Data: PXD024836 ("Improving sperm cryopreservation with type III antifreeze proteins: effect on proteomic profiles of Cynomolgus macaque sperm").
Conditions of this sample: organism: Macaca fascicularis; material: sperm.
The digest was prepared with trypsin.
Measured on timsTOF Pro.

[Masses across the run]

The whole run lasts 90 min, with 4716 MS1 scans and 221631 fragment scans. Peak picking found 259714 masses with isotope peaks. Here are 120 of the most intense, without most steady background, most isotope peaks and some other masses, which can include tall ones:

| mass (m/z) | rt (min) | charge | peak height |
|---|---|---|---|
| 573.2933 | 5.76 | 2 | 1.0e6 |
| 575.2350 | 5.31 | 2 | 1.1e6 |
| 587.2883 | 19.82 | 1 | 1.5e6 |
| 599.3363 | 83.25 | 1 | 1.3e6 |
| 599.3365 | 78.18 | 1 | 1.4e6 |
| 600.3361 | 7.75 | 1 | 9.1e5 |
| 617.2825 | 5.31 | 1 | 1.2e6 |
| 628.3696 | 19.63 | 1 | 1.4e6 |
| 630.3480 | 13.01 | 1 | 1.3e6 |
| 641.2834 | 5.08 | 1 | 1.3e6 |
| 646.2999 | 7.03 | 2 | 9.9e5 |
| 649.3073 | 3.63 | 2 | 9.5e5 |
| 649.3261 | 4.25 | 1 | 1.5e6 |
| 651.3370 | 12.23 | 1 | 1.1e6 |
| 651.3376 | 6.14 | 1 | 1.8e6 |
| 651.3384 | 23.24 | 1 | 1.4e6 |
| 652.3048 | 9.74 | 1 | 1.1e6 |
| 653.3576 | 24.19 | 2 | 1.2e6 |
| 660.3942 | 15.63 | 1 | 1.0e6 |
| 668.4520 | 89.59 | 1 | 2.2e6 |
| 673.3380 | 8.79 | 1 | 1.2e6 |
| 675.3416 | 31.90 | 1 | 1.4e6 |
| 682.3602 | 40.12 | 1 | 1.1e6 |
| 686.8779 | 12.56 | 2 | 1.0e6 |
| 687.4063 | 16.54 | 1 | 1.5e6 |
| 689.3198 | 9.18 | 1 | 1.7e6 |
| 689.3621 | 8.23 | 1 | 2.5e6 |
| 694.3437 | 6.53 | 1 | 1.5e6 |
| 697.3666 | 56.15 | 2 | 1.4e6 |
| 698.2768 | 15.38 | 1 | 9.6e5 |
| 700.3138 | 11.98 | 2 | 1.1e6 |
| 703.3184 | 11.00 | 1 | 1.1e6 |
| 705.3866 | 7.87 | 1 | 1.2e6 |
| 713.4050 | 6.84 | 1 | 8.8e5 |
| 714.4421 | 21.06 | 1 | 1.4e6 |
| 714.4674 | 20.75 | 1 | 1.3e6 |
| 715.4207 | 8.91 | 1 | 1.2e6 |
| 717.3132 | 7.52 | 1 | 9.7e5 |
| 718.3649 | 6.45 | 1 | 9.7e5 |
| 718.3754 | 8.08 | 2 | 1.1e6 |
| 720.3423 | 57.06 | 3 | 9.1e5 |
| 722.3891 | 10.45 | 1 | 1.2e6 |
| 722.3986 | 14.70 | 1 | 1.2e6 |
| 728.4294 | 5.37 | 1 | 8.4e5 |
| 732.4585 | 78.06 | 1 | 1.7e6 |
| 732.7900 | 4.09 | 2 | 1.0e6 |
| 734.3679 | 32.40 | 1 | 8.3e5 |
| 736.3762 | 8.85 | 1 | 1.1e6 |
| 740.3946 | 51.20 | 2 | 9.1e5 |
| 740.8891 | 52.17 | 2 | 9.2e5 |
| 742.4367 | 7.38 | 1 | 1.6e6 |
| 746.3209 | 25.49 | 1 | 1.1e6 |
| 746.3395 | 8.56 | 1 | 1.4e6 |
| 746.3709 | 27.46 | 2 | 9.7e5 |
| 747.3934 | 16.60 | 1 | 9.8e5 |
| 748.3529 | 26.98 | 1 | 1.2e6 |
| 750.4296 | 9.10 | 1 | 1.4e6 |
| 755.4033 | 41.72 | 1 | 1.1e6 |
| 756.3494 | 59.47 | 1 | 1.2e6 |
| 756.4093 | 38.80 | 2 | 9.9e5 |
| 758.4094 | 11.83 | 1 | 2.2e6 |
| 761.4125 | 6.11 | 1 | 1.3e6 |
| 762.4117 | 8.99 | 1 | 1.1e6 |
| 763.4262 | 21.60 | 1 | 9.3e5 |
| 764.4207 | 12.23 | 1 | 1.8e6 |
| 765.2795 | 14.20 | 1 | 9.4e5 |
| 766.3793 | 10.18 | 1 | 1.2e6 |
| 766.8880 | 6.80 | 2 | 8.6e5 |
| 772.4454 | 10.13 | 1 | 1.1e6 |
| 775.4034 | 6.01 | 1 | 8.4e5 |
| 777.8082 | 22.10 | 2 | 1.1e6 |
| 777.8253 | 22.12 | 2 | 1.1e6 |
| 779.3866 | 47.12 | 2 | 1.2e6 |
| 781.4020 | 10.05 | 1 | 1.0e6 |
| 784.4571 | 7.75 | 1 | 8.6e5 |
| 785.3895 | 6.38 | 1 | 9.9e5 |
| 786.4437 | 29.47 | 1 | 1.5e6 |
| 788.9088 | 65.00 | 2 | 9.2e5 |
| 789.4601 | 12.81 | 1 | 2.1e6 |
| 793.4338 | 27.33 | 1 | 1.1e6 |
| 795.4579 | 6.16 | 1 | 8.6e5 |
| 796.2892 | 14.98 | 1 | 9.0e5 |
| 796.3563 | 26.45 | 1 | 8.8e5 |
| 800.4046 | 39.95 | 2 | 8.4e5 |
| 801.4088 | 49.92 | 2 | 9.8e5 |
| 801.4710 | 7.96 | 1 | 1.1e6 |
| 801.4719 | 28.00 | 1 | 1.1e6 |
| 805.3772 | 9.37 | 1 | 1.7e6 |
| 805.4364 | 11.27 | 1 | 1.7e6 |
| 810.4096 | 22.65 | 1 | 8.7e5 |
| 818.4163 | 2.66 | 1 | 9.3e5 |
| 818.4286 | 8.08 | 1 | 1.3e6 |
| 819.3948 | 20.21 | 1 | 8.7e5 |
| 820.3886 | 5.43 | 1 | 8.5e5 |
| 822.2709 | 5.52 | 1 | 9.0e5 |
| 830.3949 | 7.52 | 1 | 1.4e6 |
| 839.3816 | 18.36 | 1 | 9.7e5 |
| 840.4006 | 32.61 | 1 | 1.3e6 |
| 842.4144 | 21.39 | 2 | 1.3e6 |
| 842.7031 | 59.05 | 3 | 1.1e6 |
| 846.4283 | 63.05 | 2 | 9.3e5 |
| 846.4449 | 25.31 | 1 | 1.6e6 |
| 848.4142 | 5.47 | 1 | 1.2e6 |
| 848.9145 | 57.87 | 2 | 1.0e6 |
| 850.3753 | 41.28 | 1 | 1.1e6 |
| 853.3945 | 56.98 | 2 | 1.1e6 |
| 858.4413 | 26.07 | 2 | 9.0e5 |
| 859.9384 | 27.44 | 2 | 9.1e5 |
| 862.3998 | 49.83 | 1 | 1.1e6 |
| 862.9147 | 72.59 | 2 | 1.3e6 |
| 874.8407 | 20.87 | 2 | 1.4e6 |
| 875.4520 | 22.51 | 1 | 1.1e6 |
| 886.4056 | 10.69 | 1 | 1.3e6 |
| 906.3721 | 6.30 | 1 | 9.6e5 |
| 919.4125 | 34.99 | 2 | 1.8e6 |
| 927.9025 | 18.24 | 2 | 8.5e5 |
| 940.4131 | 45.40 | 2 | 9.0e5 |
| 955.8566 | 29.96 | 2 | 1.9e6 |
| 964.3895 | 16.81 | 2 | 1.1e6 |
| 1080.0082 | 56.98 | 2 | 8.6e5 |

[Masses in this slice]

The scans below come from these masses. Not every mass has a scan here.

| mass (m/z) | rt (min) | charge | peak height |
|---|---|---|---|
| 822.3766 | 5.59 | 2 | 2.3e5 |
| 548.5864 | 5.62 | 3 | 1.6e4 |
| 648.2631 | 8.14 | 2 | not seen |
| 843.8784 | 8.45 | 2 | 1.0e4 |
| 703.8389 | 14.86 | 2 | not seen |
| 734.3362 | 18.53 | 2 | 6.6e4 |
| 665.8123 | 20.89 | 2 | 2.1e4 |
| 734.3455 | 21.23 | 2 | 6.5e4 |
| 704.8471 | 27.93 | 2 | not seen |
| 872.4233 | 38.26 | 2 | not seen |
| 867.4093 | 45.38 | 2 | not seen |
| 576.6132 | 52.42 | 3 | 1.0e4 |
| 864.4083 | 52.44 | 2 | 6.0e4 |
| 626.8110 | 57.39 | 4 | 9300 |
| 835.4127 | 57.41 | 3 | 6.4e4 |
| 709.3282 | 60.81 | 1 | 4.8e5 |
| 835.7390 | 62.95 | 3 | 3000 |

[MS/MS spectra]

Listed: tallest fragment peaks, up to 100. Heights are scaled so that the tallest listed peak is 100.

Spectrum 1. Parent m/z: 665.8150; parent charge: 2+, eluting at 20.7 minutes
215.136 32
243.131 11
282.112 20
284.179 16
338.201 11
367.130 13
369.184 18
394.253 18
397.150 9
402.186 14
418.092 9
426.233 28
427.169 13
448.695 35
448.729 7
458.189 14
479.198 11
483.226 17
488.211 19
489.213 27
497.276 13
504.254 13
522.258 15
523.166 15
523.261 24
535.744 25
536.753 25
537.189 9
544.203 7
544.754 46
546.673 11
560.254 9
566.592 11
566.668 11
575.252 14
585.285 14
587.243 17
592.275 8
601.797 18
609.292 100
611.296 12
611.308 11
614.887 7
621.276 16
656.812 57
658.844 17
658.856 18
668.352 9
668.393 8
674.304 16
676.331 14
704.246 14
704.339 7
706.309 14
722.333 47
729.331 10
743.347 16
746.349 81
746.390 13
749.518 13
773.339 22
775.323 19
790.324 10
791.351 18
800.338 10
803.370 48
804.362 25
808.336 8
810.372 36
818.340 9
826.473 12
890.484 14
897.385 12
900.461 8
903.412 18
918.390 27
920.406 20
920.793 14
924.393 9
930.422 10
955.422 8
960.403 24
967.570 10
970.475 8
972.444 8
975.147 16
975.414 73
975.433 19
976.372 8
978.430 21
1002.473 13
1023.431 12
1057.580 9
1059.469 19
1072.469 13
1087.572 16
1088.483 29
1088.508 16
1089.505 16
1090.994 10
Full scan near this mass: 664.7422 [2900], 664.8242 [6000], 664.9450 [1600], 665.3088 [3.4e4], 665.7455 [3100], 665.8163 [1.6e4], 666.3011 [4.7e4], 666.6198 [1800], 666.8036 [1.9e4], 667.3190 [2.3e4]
Peaks accounted for:
- 215.136: a2
- 243.131: b2
- 338.201: b3-H2O
- 367.130: int. GDGH
- 402.186: y7²⁺
- 479.198: y9-H2O²⁺
- 488.211: y9²⁺
- 504.254: y4-H2O
- 522.258: y4
- 535.744: y10-H2O²⁺
- 544.754: y10²⁺
- 585.285: b6
- 592.275: y5-NH3
- 609.292: y5
- 656.812: precursor-H2O²⁺
- 704.339: b7-H2O
- 722.333: b7
- 729.331: y6-NH3
- 746.349: y6
- 791.351: b8-H2O
- 803.370: y7
- 918.390: y8
- 972.444: b9
- 975.433: y9
- 1059.469: b10
- 1088.508: y10
- 1089.505: y10 isotope
Candidate sequences:
#1 ELLGDGHSYSPR (prob. 99%)

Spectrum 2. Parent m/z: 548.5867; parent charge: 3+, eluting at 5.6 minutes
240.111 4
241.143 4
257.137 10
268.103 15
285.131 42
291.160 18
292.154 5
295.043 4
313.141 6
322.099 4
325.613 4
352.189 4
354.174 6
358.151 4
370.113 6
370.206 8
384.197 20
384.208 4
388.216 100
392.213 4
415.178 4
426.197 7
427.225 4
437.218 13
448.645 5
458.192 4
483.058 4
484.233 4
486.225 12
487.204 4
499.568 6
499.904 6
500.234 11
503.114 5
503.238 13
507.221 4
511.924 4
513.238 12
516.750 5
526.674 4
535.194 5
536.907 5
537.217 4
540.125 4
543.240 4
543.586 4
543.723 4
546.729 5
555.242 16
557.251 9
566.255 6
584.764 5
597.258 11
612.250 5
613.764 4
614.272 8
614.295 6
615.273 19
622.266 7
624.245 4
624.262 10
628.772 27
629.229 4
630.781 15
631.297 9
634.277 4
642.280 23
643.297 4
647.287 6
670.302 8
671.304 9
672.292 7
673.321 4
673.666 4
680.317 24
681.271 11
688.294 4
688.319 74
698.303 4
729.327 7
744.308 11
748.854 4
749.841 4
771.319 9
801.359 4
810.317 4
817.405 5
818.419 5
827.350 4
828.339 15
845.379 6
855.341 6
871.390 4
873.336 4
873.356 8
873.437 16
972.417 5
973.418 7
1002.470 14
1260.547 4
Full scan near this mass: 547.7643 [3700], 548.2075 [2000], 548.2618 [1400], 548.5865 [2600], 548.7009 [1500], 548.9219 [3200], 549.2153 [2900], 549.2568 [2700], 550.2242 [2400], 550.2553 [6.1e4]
Peaks accounted for:
- 257.137: a2
- 285.131: b2
- 291.160: y3
- 370.206: y4-H2O
- 384.197: b3
- 388.216: y4
- 437.218: y9²⁺
- 499.568: y14³⁺
- 499.904: y14³⁺ isotope
- 503.238: y5
- 513.238: b4
- 557.251: y11-H2O²⁺
- 566.255: y11²⁺
- 614.272: y6-NH3
- 622.266: y12-NH3²⁺
- 624.262: b5-H2O
- 628.772: b11²⁺
- 630.781: y12²⁺
- 631.297: y6
- 642.280: b5
- 670.302: y7-H2O
- 671.304: y7-NH3
- 680.317: y13²⁺
- 688.319: y7
- 748.854: y14²⁺
- 771.319: b6
- 810.317: b7-H2O
- 828.339: b7
- 873.437: y9
- 1002.470: y10
- 1260.547: y12
Candidate sequences:
#1 FHVEEEGKGQDPSGK (prob. 99%)

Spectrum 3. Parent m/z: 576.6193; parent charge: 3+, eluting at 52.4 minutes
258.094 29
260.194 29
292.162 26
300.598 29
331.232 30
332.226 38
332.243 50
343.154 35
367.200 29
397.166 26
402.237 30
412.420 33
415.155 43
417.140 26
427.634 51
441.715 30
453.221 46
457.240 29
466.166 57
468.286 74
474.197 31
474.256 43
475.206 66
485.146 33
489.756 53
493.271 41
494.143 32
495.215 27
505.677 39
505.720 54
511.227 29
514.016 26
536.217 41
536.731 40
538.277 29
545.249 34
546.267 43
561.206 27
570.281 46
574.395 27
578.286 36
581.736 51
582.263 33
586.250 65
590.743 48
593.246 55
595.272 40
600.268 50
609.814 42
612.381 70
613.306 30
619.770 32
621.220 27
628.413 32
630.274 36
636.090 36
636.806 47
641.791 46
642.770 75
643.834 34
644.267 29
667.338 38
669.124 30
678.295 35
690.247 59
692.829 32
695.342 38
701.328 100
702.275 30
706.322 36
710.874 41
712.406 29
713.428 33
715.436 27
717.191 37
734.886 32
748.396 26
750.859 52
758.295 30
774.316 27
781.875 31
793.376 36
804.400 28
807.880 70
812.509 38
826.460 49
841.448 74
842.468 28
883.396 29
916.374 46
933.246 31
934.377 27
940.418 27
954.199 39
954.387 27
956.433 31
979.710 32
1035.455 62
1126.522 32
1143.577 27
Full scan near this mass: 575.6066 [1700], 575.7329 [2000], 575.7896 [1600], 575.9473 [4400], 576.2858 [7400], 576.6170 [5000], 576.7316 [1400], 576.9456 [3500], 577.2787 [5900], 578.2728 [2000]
Peaks accounted for:
- 260.194: y2
- 331.232: y3
- 468.286: y4
- 489.756: y8²⁺
- 636.806: y10²⁺
- 701.328: y11²⁺
- 712.406: y6
- 750.859: y12²⁺
- 807.880: y13²⁺
- 841.448: y7
Candidate sequences:
#1 LNVEMYHEIMHALK (prob. 99%)

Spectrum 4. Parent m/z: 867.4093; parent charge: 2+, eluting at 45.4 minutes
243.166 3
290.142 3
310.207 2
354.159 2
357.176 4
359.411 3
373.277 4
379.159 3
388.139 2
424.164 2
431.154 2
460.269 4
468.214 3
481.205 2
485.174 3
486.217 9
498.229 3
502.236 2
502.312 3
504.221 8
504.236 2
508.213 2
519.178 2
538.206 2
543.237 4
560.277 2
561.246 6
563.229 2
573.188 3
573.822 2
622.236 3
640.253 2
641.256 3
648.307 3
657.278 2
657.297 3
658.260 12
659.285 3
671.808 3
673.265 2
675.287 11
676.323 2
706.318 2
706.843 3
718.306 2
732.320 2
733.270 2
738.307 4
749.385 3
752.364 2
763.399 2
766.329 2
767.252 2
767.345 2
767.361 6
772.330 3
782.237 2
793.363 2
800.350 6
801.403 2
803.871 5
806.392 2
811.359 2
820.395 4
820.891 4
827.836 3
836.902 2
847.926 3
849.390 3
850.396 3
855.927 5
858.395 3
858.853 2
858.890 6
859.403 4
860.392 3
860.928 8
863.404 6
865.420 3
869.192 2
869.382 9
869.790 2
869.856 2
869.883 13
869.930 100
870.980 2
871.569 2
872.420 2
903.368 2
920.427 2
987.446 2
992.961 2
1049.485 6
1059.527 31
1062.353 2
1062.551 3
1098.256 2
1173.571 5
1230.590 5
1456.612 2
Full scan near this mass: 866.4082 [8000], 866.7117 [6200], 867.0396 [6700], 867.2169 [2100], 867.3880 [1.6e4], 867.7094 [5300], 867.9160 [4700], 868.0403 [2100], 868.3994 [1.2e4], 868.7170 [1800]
Peaks accounted for:
- 243.166: y2-NH3
- 357.176: b4-H2O
- 373.277: y3
- 486.217: b5-H2O
- 504.221: b5
- 543.237: b6-H2O
- 561.246: b6
- 657.278: b7-H2O
- 658.260: b7-NH3
- 671.808: y12-NH3²⁺
- 675.287: b7
- 767.345: y14²⁺
- 858.395: precursor-H2O²⁺
- 858.890: precursor-NH3²⁺
- 863.404: y7
- 1059.527: y9
- 1173.571: y10
- 1230.590: y11
- 1456.612: b14-H2O
Candidate sequences:
#1 LSSSEGNPVDDMELIK (prob. 90%)

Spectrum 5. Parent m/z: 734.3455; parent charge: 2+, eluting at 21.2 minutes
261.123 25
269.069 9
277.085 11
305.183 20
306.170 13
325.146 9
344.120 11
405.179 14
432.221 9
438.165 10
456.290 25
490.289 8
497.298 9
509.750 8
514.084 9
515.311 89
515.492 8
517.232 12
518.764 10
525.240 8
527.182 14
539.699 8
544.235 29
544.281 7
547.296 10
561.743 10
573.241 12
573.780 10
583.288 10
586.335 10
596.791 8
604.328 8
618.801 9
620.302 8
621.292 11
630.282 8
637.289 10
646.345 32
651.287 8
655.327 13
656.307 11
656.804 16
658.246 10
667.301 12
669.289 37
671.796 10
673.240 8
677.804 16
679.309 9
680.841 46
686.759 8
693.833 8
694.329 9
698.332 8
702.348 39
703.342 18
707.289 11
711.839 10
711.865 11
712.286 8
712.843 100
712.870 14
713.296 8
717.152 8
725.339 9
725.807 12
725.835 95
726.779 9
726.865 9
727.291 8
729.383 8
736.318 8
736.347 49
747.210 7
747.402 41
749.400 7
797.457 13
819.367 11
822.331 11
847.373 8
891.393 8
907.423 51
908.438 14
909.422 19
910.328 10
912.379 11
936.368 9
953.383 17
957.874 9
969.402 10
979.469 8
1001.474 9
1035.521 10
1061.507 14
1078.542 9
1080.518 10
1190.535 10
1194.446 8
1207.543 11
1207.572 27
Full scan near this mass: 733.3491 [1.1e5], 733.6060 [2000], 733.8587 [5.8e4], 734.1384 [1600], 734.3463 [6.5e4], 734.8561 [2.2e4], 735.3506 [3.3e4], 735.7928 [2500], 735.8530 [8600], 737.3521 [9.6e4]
Peaks accounted for:
- 261.123: b2
- 305.183: y3
- 497.298: y5-H2O
- 515.311: y5
- 544.235: b4-NH3
- 646.345: y6
- 669.289: y11-NH3²⁺
- 677.804: y11²⁺
- 702.348: precursor-CH4SO²⁺
- 725.339: precursor-H2O²⁺
- 725.835: precursor-NH3²⁺
- 729.383: y7-H2O
- 747.402: y7
- 822.331: b6
- 907.423: y8
- 936.368: b7-NH3
- 953.383: b7
- 1061.507: y9-NH3
- 1078.542: y9
- 1190.535: y10-NH3
- 1207.572: y10
Candidate sequences:
#1 IM[+15.9949]EK[+43.0058]C[+57.0215]TMPLTGK (prob. 90%)

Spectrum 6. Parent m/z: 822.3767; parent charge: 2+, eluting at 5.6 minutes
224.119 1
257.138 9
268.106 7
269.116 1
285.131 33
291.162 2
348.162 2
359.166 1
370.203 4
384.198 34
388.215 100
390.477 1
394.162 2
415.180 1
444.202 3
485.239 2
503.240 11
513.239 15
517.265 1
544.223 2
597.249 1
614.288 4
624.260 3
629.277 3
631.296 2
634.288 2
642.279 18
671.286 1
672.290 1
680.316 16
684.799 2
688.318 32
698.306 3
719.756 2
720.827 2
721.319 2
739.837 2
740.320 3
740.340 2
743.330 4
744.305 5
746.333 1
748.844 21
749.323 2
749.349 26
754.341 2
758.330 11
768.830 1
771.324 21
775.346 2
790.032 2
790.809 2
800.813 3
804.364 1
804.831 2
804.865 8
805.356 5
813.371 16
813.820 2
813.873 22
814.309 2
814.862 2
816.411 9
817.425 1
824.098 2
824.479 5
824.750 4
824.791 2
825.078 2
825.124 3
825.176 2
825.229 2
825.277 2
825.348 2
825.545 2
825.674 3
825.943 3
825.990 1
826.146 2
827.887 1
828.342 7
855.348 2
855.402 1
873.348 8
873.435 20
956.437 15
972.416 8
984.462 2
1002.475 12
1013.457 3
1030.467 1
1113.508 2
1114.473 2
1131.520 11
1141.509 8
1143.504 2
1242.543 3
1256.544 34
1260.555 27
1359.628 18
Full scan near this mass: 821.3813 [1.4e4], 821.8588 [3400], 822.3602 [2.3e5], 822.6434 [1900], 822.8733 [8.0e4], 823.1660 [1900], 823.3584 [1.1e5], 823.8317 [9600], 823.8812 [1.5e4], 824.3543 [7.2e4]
The same neutral mass as scan 2, in a different charge state and at about the same time. The peaks in common include that scan's y5, y6, y7, y9, y10, y12, y13²⁺ and y14²⁺.
Peaks accounted for:
- 257.138: a2
- 285.131: b2
- 291.162: y3
- 370.203: y4-H2O
- 384.198: b3
- 388.215: y4
- 444.202: int. EEGK
- 503.240: y5
- 513.239: b4
- 614.288: a5
- 631.296: y6
- 642.279: b5
- 671.286: y7-NH3
- 680.316: y13²⁺
- 688.318: y7
- 739.837: y14-H2O²⁺
- 740.320: b14-H2O²⁺
- 740.340: y14-H2O²⁺ isotope
- 743.330: a6
- 748.844: y14²⁺
- 749.323: b14²⁺
- 749.349: y14²⁺ isotope
- 771.324: b6
- 813.371: precursor-H2O²⁺
- 813.873: precursor-H2O²⁺ isotope
- 816.411: y8
- 828.342: b7
- 873.435: y9
- 956.437: b8
- 984.462: y10-H2O
- 1002.475: y10
- 1013.457: b9
- 1113.508: y11-H2O
- 1131.520: y11
- 1141.509: b10
- 1242.543: y12-H2O
- 1256.544: b11
- 1260.555: y12
- 1359.628: y13
Candidate sequences:
#1 FHVEEEGKGQDPSGK (prob. 99%)

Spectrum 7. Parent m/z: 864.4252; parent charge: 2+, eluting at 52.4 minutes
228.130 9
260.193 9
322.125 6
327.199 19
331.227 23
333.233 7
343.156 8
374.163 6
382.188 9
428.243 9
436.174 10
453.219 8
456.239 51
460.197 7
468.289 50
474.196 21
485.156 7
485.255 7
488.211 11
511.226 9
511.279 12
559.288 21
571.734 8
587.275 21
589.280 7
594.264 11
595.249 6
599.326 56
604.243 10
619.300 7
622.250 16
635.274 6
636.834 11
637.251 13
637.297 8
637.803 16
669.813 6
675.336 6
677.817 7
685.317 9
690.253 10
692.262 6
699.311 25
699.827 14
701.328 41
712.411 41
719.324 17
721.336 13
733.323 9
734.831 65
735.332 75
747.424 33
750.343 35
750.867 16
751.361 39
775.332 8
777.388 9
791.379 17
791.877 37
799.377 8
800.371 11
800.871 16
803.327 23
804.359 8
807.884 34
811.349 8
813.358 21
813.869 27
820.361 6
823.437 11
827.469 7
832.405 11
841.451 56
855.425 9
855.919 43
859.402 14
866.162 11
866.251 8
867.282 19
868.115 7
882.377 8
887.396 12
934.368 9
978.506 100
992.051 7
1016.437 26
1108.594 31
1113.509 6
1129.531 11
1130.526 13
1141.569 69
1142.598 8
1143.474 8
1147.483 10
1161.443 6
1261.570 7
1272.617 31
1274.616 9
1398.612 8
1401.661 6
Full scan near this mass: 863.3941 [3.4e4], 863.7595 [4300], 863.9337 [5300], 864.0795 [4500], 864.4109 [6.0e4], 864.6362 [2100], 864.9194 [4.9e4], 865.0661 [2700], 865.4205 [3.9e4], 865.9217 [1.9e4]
The same neutral mass as scan 3, in a different charge state and at about the same time. The peaks in common include scan 3's y2, y3, y4, y6, y7, y11²⁺, y12²⁺ and y13²⁺.
Peaks accounted for:
- 228.130: b2
- 260.193: y2
- 327.199: b3
- 331.227: y3
- 343.156: int. NVE
- 382.188: int. IMH
- 428.243: a4
- 453.219: int. IMHA
- 456.239: b4
- 468.289: y4
- 474.196: int. NVEM
- 511.226: int. HEIM
- 559.288: a5
- 587.275: b5
- 599.326: y5
- 699.311: b11²⁺
- 701.328: y11²⁺
- 712.411: y6
- 733.323: b6-NH3
- 734.831: b12²⁺
- 735.332: b12²⁺ isotope
- 750.343: b6
- 750.867: y12²⁺
- 791.379: b13²⁺
- 799.377: y13-NH3²⁺
- 807.884: y13²⁺
- 823.437: y7-H2O
- 841.451: y7
- 855.425: precursor-H2O²⁺
- 855.919: precursor-NH3²⁺
- 859.402: a7
- 887.396: b7
- 978.506: y8
- 1016.437: b8
- 1129.531: b9
- 1130.526: b9 isotope
- 1141.569: y9
- 1272.617: y10
- 1401.661: y11
Candidate sequences:
#1 LNVEMYHEIMHALK (prob. 99%)

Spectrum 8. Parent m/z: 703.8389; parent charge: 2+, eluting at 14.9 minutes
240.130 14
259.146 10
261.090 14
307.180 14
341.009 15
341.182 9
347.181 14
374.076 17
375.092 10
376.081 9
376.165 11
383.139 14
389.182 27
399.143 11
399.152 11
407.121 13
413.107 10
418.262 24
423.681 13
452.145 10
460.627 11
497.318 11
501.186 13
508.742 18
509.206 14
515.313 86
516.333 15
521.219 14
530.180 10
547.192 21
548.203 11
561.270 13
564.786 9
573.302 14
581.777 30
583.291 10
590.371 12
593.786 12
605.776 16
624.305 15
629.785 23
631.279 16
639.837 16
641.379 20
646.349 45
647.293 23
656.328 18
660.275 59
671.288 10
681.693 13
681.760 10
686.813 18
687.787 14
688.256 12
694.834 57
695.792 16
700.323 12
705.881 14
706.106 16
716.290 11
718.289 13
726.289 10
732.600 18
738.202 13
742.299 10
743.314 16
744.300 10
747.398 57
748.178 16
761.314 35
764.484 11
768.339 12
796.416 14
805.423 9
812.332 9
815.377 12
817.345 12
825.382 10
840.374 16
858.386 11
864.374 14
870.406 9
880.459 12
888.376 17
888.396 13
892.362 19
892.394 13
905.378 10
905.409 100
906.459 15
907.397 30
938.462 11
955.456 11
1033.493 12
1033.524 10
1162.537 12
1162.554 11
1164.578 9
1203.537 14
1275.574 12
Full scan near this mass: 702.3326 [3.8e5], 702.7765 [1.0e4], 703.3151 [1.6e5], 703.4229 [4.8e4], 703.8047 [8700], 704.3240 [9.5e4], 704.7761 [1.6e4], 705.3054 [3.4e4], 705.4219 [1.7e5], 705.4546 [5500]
Relative to scan 5, the neutral mass is about 61.01 Da lighter. Shared peaks include that scan's y5, y6 and y7. Moved by the same mass, divided by the ion's charge: scan 5's b6 to 761.314, b7 to 892.362, y11²⁺ to 647.293.
Peaks accounted for:
- 418.262: y4
- 515.313: y5
- 547.192: int. M[+15.9949]E[-18.0106]KC[+57.0215]
- 646.349: y6
- 647.293: y11²⁺
- 660.275: b5
- 694.834: precursor-H2O²⁺
- 743.314: b6-H2O
- 744.300: b6-NH3
- 747.398: y7
- 761.314: b6
- 892.362: b7
- 1203.537: b10
- 1275.574: y11-H2O
Candidate sequences:
#1 IM[+15.9949]E[-18.0106]KC[+57.0215]TMPLTGK (prob. 90%)

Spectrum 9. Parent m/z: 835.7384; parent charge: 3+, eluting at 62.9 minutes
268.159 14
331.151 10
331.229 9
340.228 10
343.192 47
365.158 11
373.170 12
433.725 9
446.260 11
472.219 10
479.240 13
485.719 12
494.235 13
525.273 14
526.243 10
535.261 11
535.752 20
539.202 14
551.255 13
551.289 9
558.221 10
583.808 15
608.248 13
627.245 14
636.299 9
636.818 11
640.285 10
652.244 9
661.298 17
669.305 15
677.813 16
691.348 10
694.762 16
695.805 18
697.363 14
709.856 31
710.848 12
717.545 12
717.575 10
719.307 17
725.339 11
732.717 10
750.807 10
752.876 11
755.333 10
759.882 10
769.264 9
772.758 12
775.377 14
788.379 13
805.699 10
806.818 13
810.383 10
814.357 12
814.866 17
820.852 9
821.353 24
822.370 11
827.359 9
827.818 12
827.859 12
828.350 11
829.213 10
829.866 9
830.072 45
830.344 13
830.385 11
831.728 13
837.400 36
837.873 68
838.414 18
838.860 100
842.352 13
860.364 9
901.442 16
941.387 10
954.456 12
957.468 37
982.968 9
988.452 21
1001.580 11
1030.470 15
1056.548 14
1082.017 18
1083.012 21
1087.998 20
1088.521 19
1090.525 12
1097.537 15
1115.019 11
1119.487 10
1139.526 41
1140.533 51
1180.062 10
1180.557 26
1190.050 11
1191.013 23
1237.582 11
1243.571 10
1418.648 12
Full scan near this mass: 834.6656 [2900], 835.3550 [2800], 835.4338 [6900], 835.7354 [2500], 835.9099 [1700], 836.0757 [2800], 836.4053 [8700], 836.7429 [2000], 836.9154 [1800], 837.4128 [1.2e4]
Peaks accounted for:
- 331.229: y3
- 343.192: b3
- 373.170: int. EGSV
- 446.260: y4
- 479.240: y8²⁺
- 485.719: b10-H2O²⁺
- 525.273: b5-H2O
- 526.243: b5-NH3
- 535.261: b11-H2O²⁺
- 535.752: b11-NH3²⁺
- 583.808: y10-H2O²⁺
- 669.305: b7-H2O
- 709.856: y12²⁺
- 725.339: b14²⁺
- 830.072: precursor-NH3³⁺
- 901.442: y16-NH3²⁺
- 957.468: y8
- 988.452: b10
- 1030.470: b19²⁺
- 1056.548: y9
- 1082.017: y20²⁺
- 1087.998: b20²⁺
- 1115.019: b21-NH3²⁺
- 1139.526: y21²⁺
- 1180.062: b22²⁺
- 1180.557: y22-NH3²⁺
Candidate sequences:
#1 KVN[+0.9840]AEGSVDSVFSQVC[+57.0215]THLDALK (prob. 85%)
#2 something else (prob. 15%)

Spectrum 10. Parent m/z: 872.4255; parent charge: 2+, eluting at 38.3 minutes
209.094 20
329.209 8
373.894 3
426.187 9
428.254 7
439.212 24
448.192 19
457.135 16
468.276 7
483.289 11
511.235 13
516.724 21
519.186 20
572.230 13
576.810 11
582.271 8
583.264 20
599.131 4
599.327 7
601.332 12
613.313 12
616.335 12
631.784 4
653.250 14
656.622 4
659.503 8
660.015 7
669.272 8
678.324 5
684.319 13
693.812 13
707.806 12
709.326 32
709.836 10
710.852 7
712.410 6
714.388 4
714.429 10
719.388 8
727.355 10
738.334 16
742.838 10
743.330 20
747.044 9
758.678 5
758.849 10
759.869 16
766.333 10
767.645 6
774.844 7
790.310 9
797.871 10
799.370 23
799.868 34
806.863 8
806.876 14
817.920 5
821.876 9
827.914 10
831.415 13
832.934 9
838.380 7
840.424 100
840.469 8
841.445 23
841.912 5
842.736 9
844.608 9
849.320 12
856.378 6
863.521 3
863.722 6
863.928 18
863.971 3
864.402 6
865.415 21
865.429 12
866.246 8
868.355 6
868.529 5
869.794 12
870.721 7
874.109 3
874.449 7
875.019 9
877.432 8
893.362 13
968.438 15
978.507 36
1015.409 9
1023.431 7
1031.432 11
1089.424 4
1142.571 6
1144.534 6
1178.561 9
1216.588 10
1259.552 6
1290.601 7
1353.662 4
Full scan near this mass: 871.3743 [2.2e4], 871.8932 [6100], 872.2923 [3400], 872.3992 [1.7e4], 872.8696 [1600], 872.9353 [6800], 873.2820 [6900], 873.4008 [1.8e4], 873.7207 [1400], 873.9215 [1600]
Compared with scan 3, the neutral mass is about 16.00 Da heavier. Shared peaks include that scan's y6 and y7. Shifted by that mass, divided by the ion's charge: that scan's y11²⁺ to 709.326.
Peaks accounted for:
- 439.212: b4-NH3
- 516.724: b8²⁺
- 599.327: y5
- 709.326: y11²⁺
- 712.410: y6
- 766.333: b6
- 799.370: b13²⁺
- 799.868: b13²⁺ isotope
- 806.876: y13-H2O²⁺
- 840.424: precursor-CH4SO²⁺
- 841.445: y7
- 968.438: b8-CH4SO
- 978.507: y8
- 1015.409: b8-NH3
Candidate sequences:
#1 LNVEM[+15.9949]YHEIMHALK (prob. 99%)

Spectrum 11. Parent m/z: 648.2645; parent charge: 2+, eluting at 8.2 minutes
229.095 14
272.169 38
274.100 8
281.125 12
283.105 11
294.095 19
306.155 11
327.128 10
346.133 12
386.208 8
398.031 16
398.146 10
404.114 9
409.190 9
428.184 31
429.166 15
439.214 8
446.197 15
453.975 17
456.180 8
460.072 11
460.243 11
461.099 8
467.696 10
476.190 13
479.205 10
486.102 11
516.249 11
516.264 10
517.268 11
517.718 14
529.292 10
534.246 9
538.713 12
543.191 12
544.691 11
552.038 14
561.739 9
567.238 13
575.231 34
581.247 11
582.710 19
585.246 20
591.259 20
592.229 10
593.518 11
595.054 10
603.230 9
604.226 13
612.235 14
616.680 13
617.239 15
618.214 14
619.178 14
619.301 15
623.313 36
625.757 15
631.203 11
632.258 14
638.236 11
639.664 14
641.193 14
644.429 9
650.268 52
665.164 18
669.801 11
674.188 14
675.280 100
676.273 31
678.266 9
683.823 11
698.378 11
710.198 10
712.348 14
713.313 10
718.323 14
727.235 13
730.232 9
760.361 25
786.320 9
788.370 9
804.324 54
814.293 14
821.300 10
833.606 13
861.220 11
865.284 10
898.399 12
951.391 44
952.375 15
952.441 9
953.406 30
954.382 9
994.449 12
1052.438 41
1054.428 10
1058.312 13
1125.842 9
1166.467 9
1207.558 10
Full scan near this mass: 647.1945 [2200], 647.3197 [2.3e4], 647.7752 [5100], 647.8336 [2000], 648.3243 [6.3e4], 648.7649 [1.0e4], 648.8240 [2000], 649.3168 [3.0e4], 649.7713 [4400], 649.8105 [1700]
Peaks accounted for:
- 272.169: y2
- 327.128: b3-H2O
- 386.208: y3
- 517.718: y8-H2O²⁺
- 575.231: y9-NH3²⁺
- 603.230: b5-H2O
- 604.226: b5-NH3
- 675.280: y5
- 786.320: y6-H2O
- 804.324: y6
- 951.391: y7
- 1052.438: y8
Candidate sequences:
#1 ENTFEC[+57.0215]ENPR (prob. 99%)

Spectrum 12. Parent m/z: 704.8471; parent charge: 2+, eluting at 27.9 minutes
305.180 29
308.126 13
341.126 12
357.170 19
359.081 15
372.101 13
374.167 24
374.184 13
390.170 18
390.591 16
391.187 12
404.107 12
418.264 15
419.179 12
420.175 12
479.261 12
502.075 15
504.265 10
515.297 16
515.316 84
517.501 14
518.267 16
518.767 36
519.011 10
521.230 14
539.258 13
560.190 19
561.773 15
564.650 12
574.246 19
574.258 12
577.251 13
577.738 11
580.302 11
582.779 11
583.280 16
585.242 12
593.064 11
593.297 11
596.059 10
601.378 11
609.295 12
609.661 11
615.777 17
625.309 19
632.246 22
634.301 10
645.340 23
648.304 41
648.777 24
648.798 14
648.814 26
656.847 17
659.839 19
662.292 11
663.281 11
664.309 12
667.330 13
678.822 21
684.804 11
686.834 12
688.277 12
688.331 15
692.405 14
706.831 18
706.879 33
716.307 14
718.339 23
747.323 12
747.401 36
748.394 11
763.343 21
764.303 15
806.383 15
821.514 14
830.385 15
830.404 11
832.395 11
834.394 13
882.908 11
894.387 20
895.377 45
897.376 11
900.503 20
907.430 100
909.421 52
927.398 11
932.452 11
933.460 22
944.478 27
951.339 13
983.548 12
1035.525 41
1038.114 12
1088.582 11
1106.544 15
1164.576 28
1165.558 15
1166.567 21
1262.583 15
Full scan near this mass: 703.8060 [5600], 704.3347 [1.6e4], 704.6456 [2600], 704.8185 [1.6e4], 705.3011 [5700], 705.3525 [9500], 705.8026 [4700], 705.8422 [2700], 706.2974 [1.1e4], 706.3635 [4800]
Relative to scan 8, the neutral mass is about 2.02 Da heavier. The peaks in common include that scan's y4, y5 and y7. Shifted by that mass, divided by the ion's charge: that scan's b5 to 662.292, b6 to 763.343, b7 to 894.387, y11²⁺ to 648.304.
Peaks accounted for:
- 305.180: y3
- 374.167: b3
- 418.264: y4
- 515.316: y5
- 518.267: y9²⁺
- 634.301: a5
- 648.304: y11²⁺
- 662.292: b5
- 747.401: y7
- 763.343: b6
- 894.387: b7
- 907.430: y8
- 1035.525: y9
- 1164.576: y10
- 1262.583: b11
Candidate sequences:
#1 IMEKC[+57.0215]TMPLTGK (prob. 99%)

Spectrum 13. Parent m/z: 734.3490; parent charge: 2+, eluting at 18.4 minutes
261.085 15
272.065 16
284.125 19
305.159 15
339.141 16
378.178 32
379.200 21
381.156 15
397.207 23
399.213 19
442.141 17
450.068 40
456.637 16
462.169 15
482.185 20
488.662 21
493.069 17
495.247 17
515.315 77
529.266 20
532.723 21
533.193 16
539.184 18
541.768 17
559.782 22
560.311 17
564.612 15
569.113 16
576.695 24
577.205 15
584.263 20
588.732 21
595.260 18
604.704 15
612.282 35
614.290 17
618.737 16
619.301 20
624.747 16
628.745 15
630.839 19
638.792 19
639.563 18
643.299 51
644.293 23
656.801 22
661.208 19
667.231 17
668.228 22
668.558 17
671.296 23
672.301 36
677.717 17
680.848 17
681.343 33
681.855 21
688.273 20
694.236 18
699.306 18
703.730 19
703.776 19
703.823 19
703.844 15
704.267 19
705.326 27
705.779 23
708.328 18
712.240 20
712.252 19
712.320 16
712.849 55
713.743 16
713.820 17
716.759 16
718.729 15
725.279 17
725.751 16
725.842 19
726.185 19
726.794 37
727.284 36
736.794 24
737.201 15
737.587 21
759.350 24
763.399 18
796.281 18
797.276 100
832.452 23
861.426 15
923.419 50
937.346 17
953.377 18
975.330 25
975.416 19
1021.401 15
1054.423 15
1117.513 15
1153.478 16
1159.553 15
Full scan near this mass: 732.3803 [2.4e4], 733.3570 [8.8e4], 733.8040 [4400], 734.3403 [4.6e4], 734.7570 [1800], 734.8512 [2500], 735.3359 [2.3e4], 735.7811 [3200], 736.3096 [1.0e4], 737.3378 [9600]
Peaks accounted for:
- 515.315: y5
- 612.282: y10²⁺
- 688.273: b5-NH3
- 725.842: precursor-NH3²⁺
- 763.399: y7
- 923.419: y8
- 953.377: b7
Candidate sequences:
#1 IMEK[+43.0058]C[+57.0215]TM[+15.9949]PLTGK (prob. 35%)
#2 something else (prob. 65%)

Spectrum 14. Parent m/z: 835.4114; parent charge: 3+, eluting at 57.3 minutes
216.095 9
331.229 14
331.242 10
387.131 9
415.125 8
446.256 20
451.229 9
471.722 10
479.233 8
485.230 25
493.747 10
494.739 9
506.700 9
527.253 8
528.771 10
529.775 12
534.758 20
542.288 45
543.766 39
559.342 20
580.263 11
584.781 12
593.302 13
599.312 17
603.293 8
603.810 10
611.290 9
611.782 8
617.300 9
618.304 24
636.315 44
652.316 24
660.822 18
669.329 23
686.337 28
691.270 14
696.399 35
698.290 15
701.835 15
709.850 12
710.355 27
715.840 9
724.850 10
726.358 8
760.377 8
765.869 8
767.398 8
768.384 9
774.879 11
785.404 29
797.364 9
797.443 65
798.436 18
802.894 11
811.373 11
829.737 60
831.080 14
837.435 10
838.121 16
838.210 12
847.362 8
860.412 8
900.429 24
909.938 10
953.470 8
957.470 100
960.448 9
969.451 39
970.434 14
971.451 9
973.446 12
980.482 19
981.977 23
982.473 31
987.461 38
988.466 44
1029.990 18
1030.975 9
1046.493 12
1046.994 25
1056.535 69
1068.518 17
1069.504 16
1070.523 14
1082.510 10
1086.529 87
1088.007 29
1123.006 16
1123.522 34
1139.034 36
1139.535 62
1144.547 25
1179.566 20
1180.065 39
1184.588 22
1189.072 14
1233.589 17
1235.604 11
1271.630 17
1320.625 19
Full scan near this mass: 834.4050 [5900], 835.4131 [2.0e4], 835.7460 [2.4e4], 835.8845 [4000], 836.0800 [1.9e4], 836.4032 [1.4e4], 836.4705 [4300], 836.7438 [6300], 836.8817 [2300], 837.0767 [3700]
Compared with scan 9, the neutral mass is about 0.98 Da lighter. Shared peaks include scan 9's y3, y4, y8, y8²⁺, y9 and y12²⁺. Shifted by that mass, divided by the ion's charge: scan 9's b10 to 987.461, b14²⁺ to 724.850, b19²⁺ to 1029.990, b22²⁺ to 1179.566, y21²⁺ to 1139.034.
Peaks accounted for:
- 216.095: int. SQ
- 331.229: y3
- 446.256: y4
- 479.233: y8²⁺
- 485.230: b10-H2O²⁺
- 528.771: y9²⁺
- 534.758: b11-H2O²⁺
- 542.288: b5
- 543.766: b11²⁺
- 559.342: y5
- 599.312: b6
- 617.300: b12²⁺
- 636.315: y11²⁺
- 652.316: b13-NH3²⁺
- 660.822: b13²⁺
- 686.337: b7
- 696.399: y6
- 709.850: y12²⁺
- 715.840: b14-H2O²⁺
- 724.850: b14²⁺
- 765.869: b15-NH3²⁺
- 767.398: b8-H2O
- 768.384: b8-NH3
- 785.404: b8
- 797.443: y7
- 802.894: y14²⁺
- 829.737: precursor-NH3³⁺
- 860.412: y15²⁺
- 900.429: b9
- 909.938: y16²⁺
- 953.470: y17²⁺
- 957.470: y8
- 969.451: b10-H2O
- 970.434: b10-NH3
- 973.446: b18²⁺
- 981.977: y18²⁺
- 982.473: y18²⁺ isotope
- 987.461: b10
- 988.466: b10 isotope
- 1029.990: b19²⁺
- 1046.493: y19²⁺
- 1046.994: y19²⁺ isotope
- 1056.535: y9
- 1068.518: b11-H2O
- 1069.504: b11-NH3
- 1086.529: b11
- 1123.006: b21²⁺
- 1139.034: y21²⁺
- 1139.535: y21²⁺ isotope
- 1179.566: b22²⁺
- 1180.065: y22-NH3²⁺
- 1184.588: y10
- 1233.589: b12
- 1271.630: y11
- 1320.625: b13
Candidate sequences:
#1 KVNAEGSVDSVFSQVC[+57.0215]THLDALK (prob. 99%)

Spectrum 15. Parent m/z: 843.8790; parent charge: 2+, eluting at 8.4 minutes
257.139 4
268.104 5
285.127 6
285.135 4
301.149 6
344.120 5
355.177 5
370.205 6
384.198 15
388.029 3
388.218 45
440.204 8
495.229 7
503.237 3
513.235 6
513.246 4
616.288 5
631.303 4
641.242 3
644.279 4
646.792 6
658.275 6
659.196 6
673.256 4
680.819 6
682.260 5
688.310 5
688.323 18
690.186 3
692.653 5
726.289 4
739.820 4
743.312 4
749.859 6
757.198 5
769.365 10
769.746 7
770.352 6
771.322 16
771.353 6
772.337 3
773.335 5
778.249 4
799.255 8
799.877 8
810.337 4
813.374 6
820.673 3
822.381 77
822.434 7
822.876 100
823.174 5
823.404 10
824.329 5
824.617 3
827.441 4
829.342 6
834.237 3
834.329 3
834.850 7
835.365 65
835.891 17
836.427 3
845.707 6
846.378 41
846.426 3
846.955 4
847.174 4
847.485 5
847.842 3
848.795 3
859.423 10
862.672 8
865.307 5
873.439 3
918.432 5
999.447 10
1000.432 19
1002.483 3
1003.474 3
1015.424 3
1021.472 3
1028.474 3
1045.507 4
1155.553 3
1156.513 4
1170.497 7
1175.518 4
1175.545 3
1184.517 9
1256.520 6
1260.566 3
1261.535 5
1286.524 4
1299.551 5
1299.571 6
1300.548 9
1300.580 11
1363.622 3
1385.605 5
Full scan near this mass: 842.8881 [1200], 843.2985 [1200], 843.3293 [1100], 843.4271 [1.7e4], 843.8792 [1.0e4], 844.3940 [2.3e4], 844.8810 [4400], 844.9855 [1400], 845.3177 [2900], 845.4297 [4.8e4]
Against scan 6, the neutral mass is about 43.00 Da heavier. The peaks in common include scan 6's b2, b3, b4, b6, y4, y5, y6 and y7. Shifted by that mass, divided by the ion's charge: that scan's b8 to 999.447, b10 to 1184.517, b11 to 1299.551, y8 to 859.423, y14²⁺ to 770.352.
Peaks accounted for:
- 257.139: a2
- 285.135: b2
- 370.205: y4-H2O
- 384.198: b3
- 388.218: y4
- 495.229: b4-H2O
- 503.237: y5
- 513.246: b4
- 631.303: y6
- 688.323: y7
- 770.352: y14²⁺
- 771.322: b6
- 810.337: b7-H2O
- 835.365: precursor-NH3²⁺
- 859.423: y8
- 999.447: b8
- 1028.474: y10-NH3
- 1045.507: y10
- 1156.513: y11-H2O
- 1184.517: b10
- 1286.524: y12-NH3
- 1299.551: b11
- 1385.605: y13-NH3
Candidate sequences:
#1 FHVEEEGK[+43.0058]GQDPSGK (prob. 90%)

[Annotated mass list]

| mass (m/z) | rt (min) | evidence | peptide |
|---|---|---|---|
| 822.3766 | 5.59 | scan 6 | FHVEEEGKGQDPSGK |
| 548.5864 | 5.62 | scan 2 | FHVEEEGKGQDPSGK |
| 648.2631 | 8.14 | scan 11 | ENTFEC[+57.0215]ENPR |
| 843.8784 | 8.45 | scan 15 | FHVEEEGK[+43.0058]GQDPSGK |
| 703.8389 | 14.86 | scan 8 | IM[+15.9949]E[-18.0106]KC[+57.0215]TMPLTGK |
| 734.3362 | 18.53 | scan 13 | IMEK[+43.0058]C[+57.0215]TM[+15.9949]PLTGK (only a guess) |
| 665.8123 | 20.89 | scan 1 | ELLGDGHSYSPR |
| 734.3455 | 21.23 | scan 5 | IM[+15.9949]EK[+43.0058]C[+57.0215]TMPLTGK |
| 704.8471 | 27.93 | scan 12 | IMEKC[+57.0215]TMPLTGK |
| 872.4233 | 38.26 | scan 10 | LNVEM[+15.9949]YHEIMHALK |
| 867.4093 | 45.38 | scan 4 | LSSSEGNPVDDMELIK |
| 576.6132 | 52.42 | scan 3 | LNVEMYHEIMHALK |
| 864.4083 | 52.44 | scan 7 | LNVEMYHEIMHALK |
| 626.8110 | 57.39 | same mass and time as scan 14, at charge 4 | KVNAEGSVDSVFSQVC[+57.0215]THLDALK |
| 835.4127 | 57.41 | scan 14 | KVNAEGSVDSVFSQVC[+57.0215]THLDALK |
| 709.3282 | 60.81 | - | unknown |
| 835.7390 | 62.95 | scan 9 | KVN[+0.9840]AEGSVDSVFSQVC[+57.0215]THLDALK |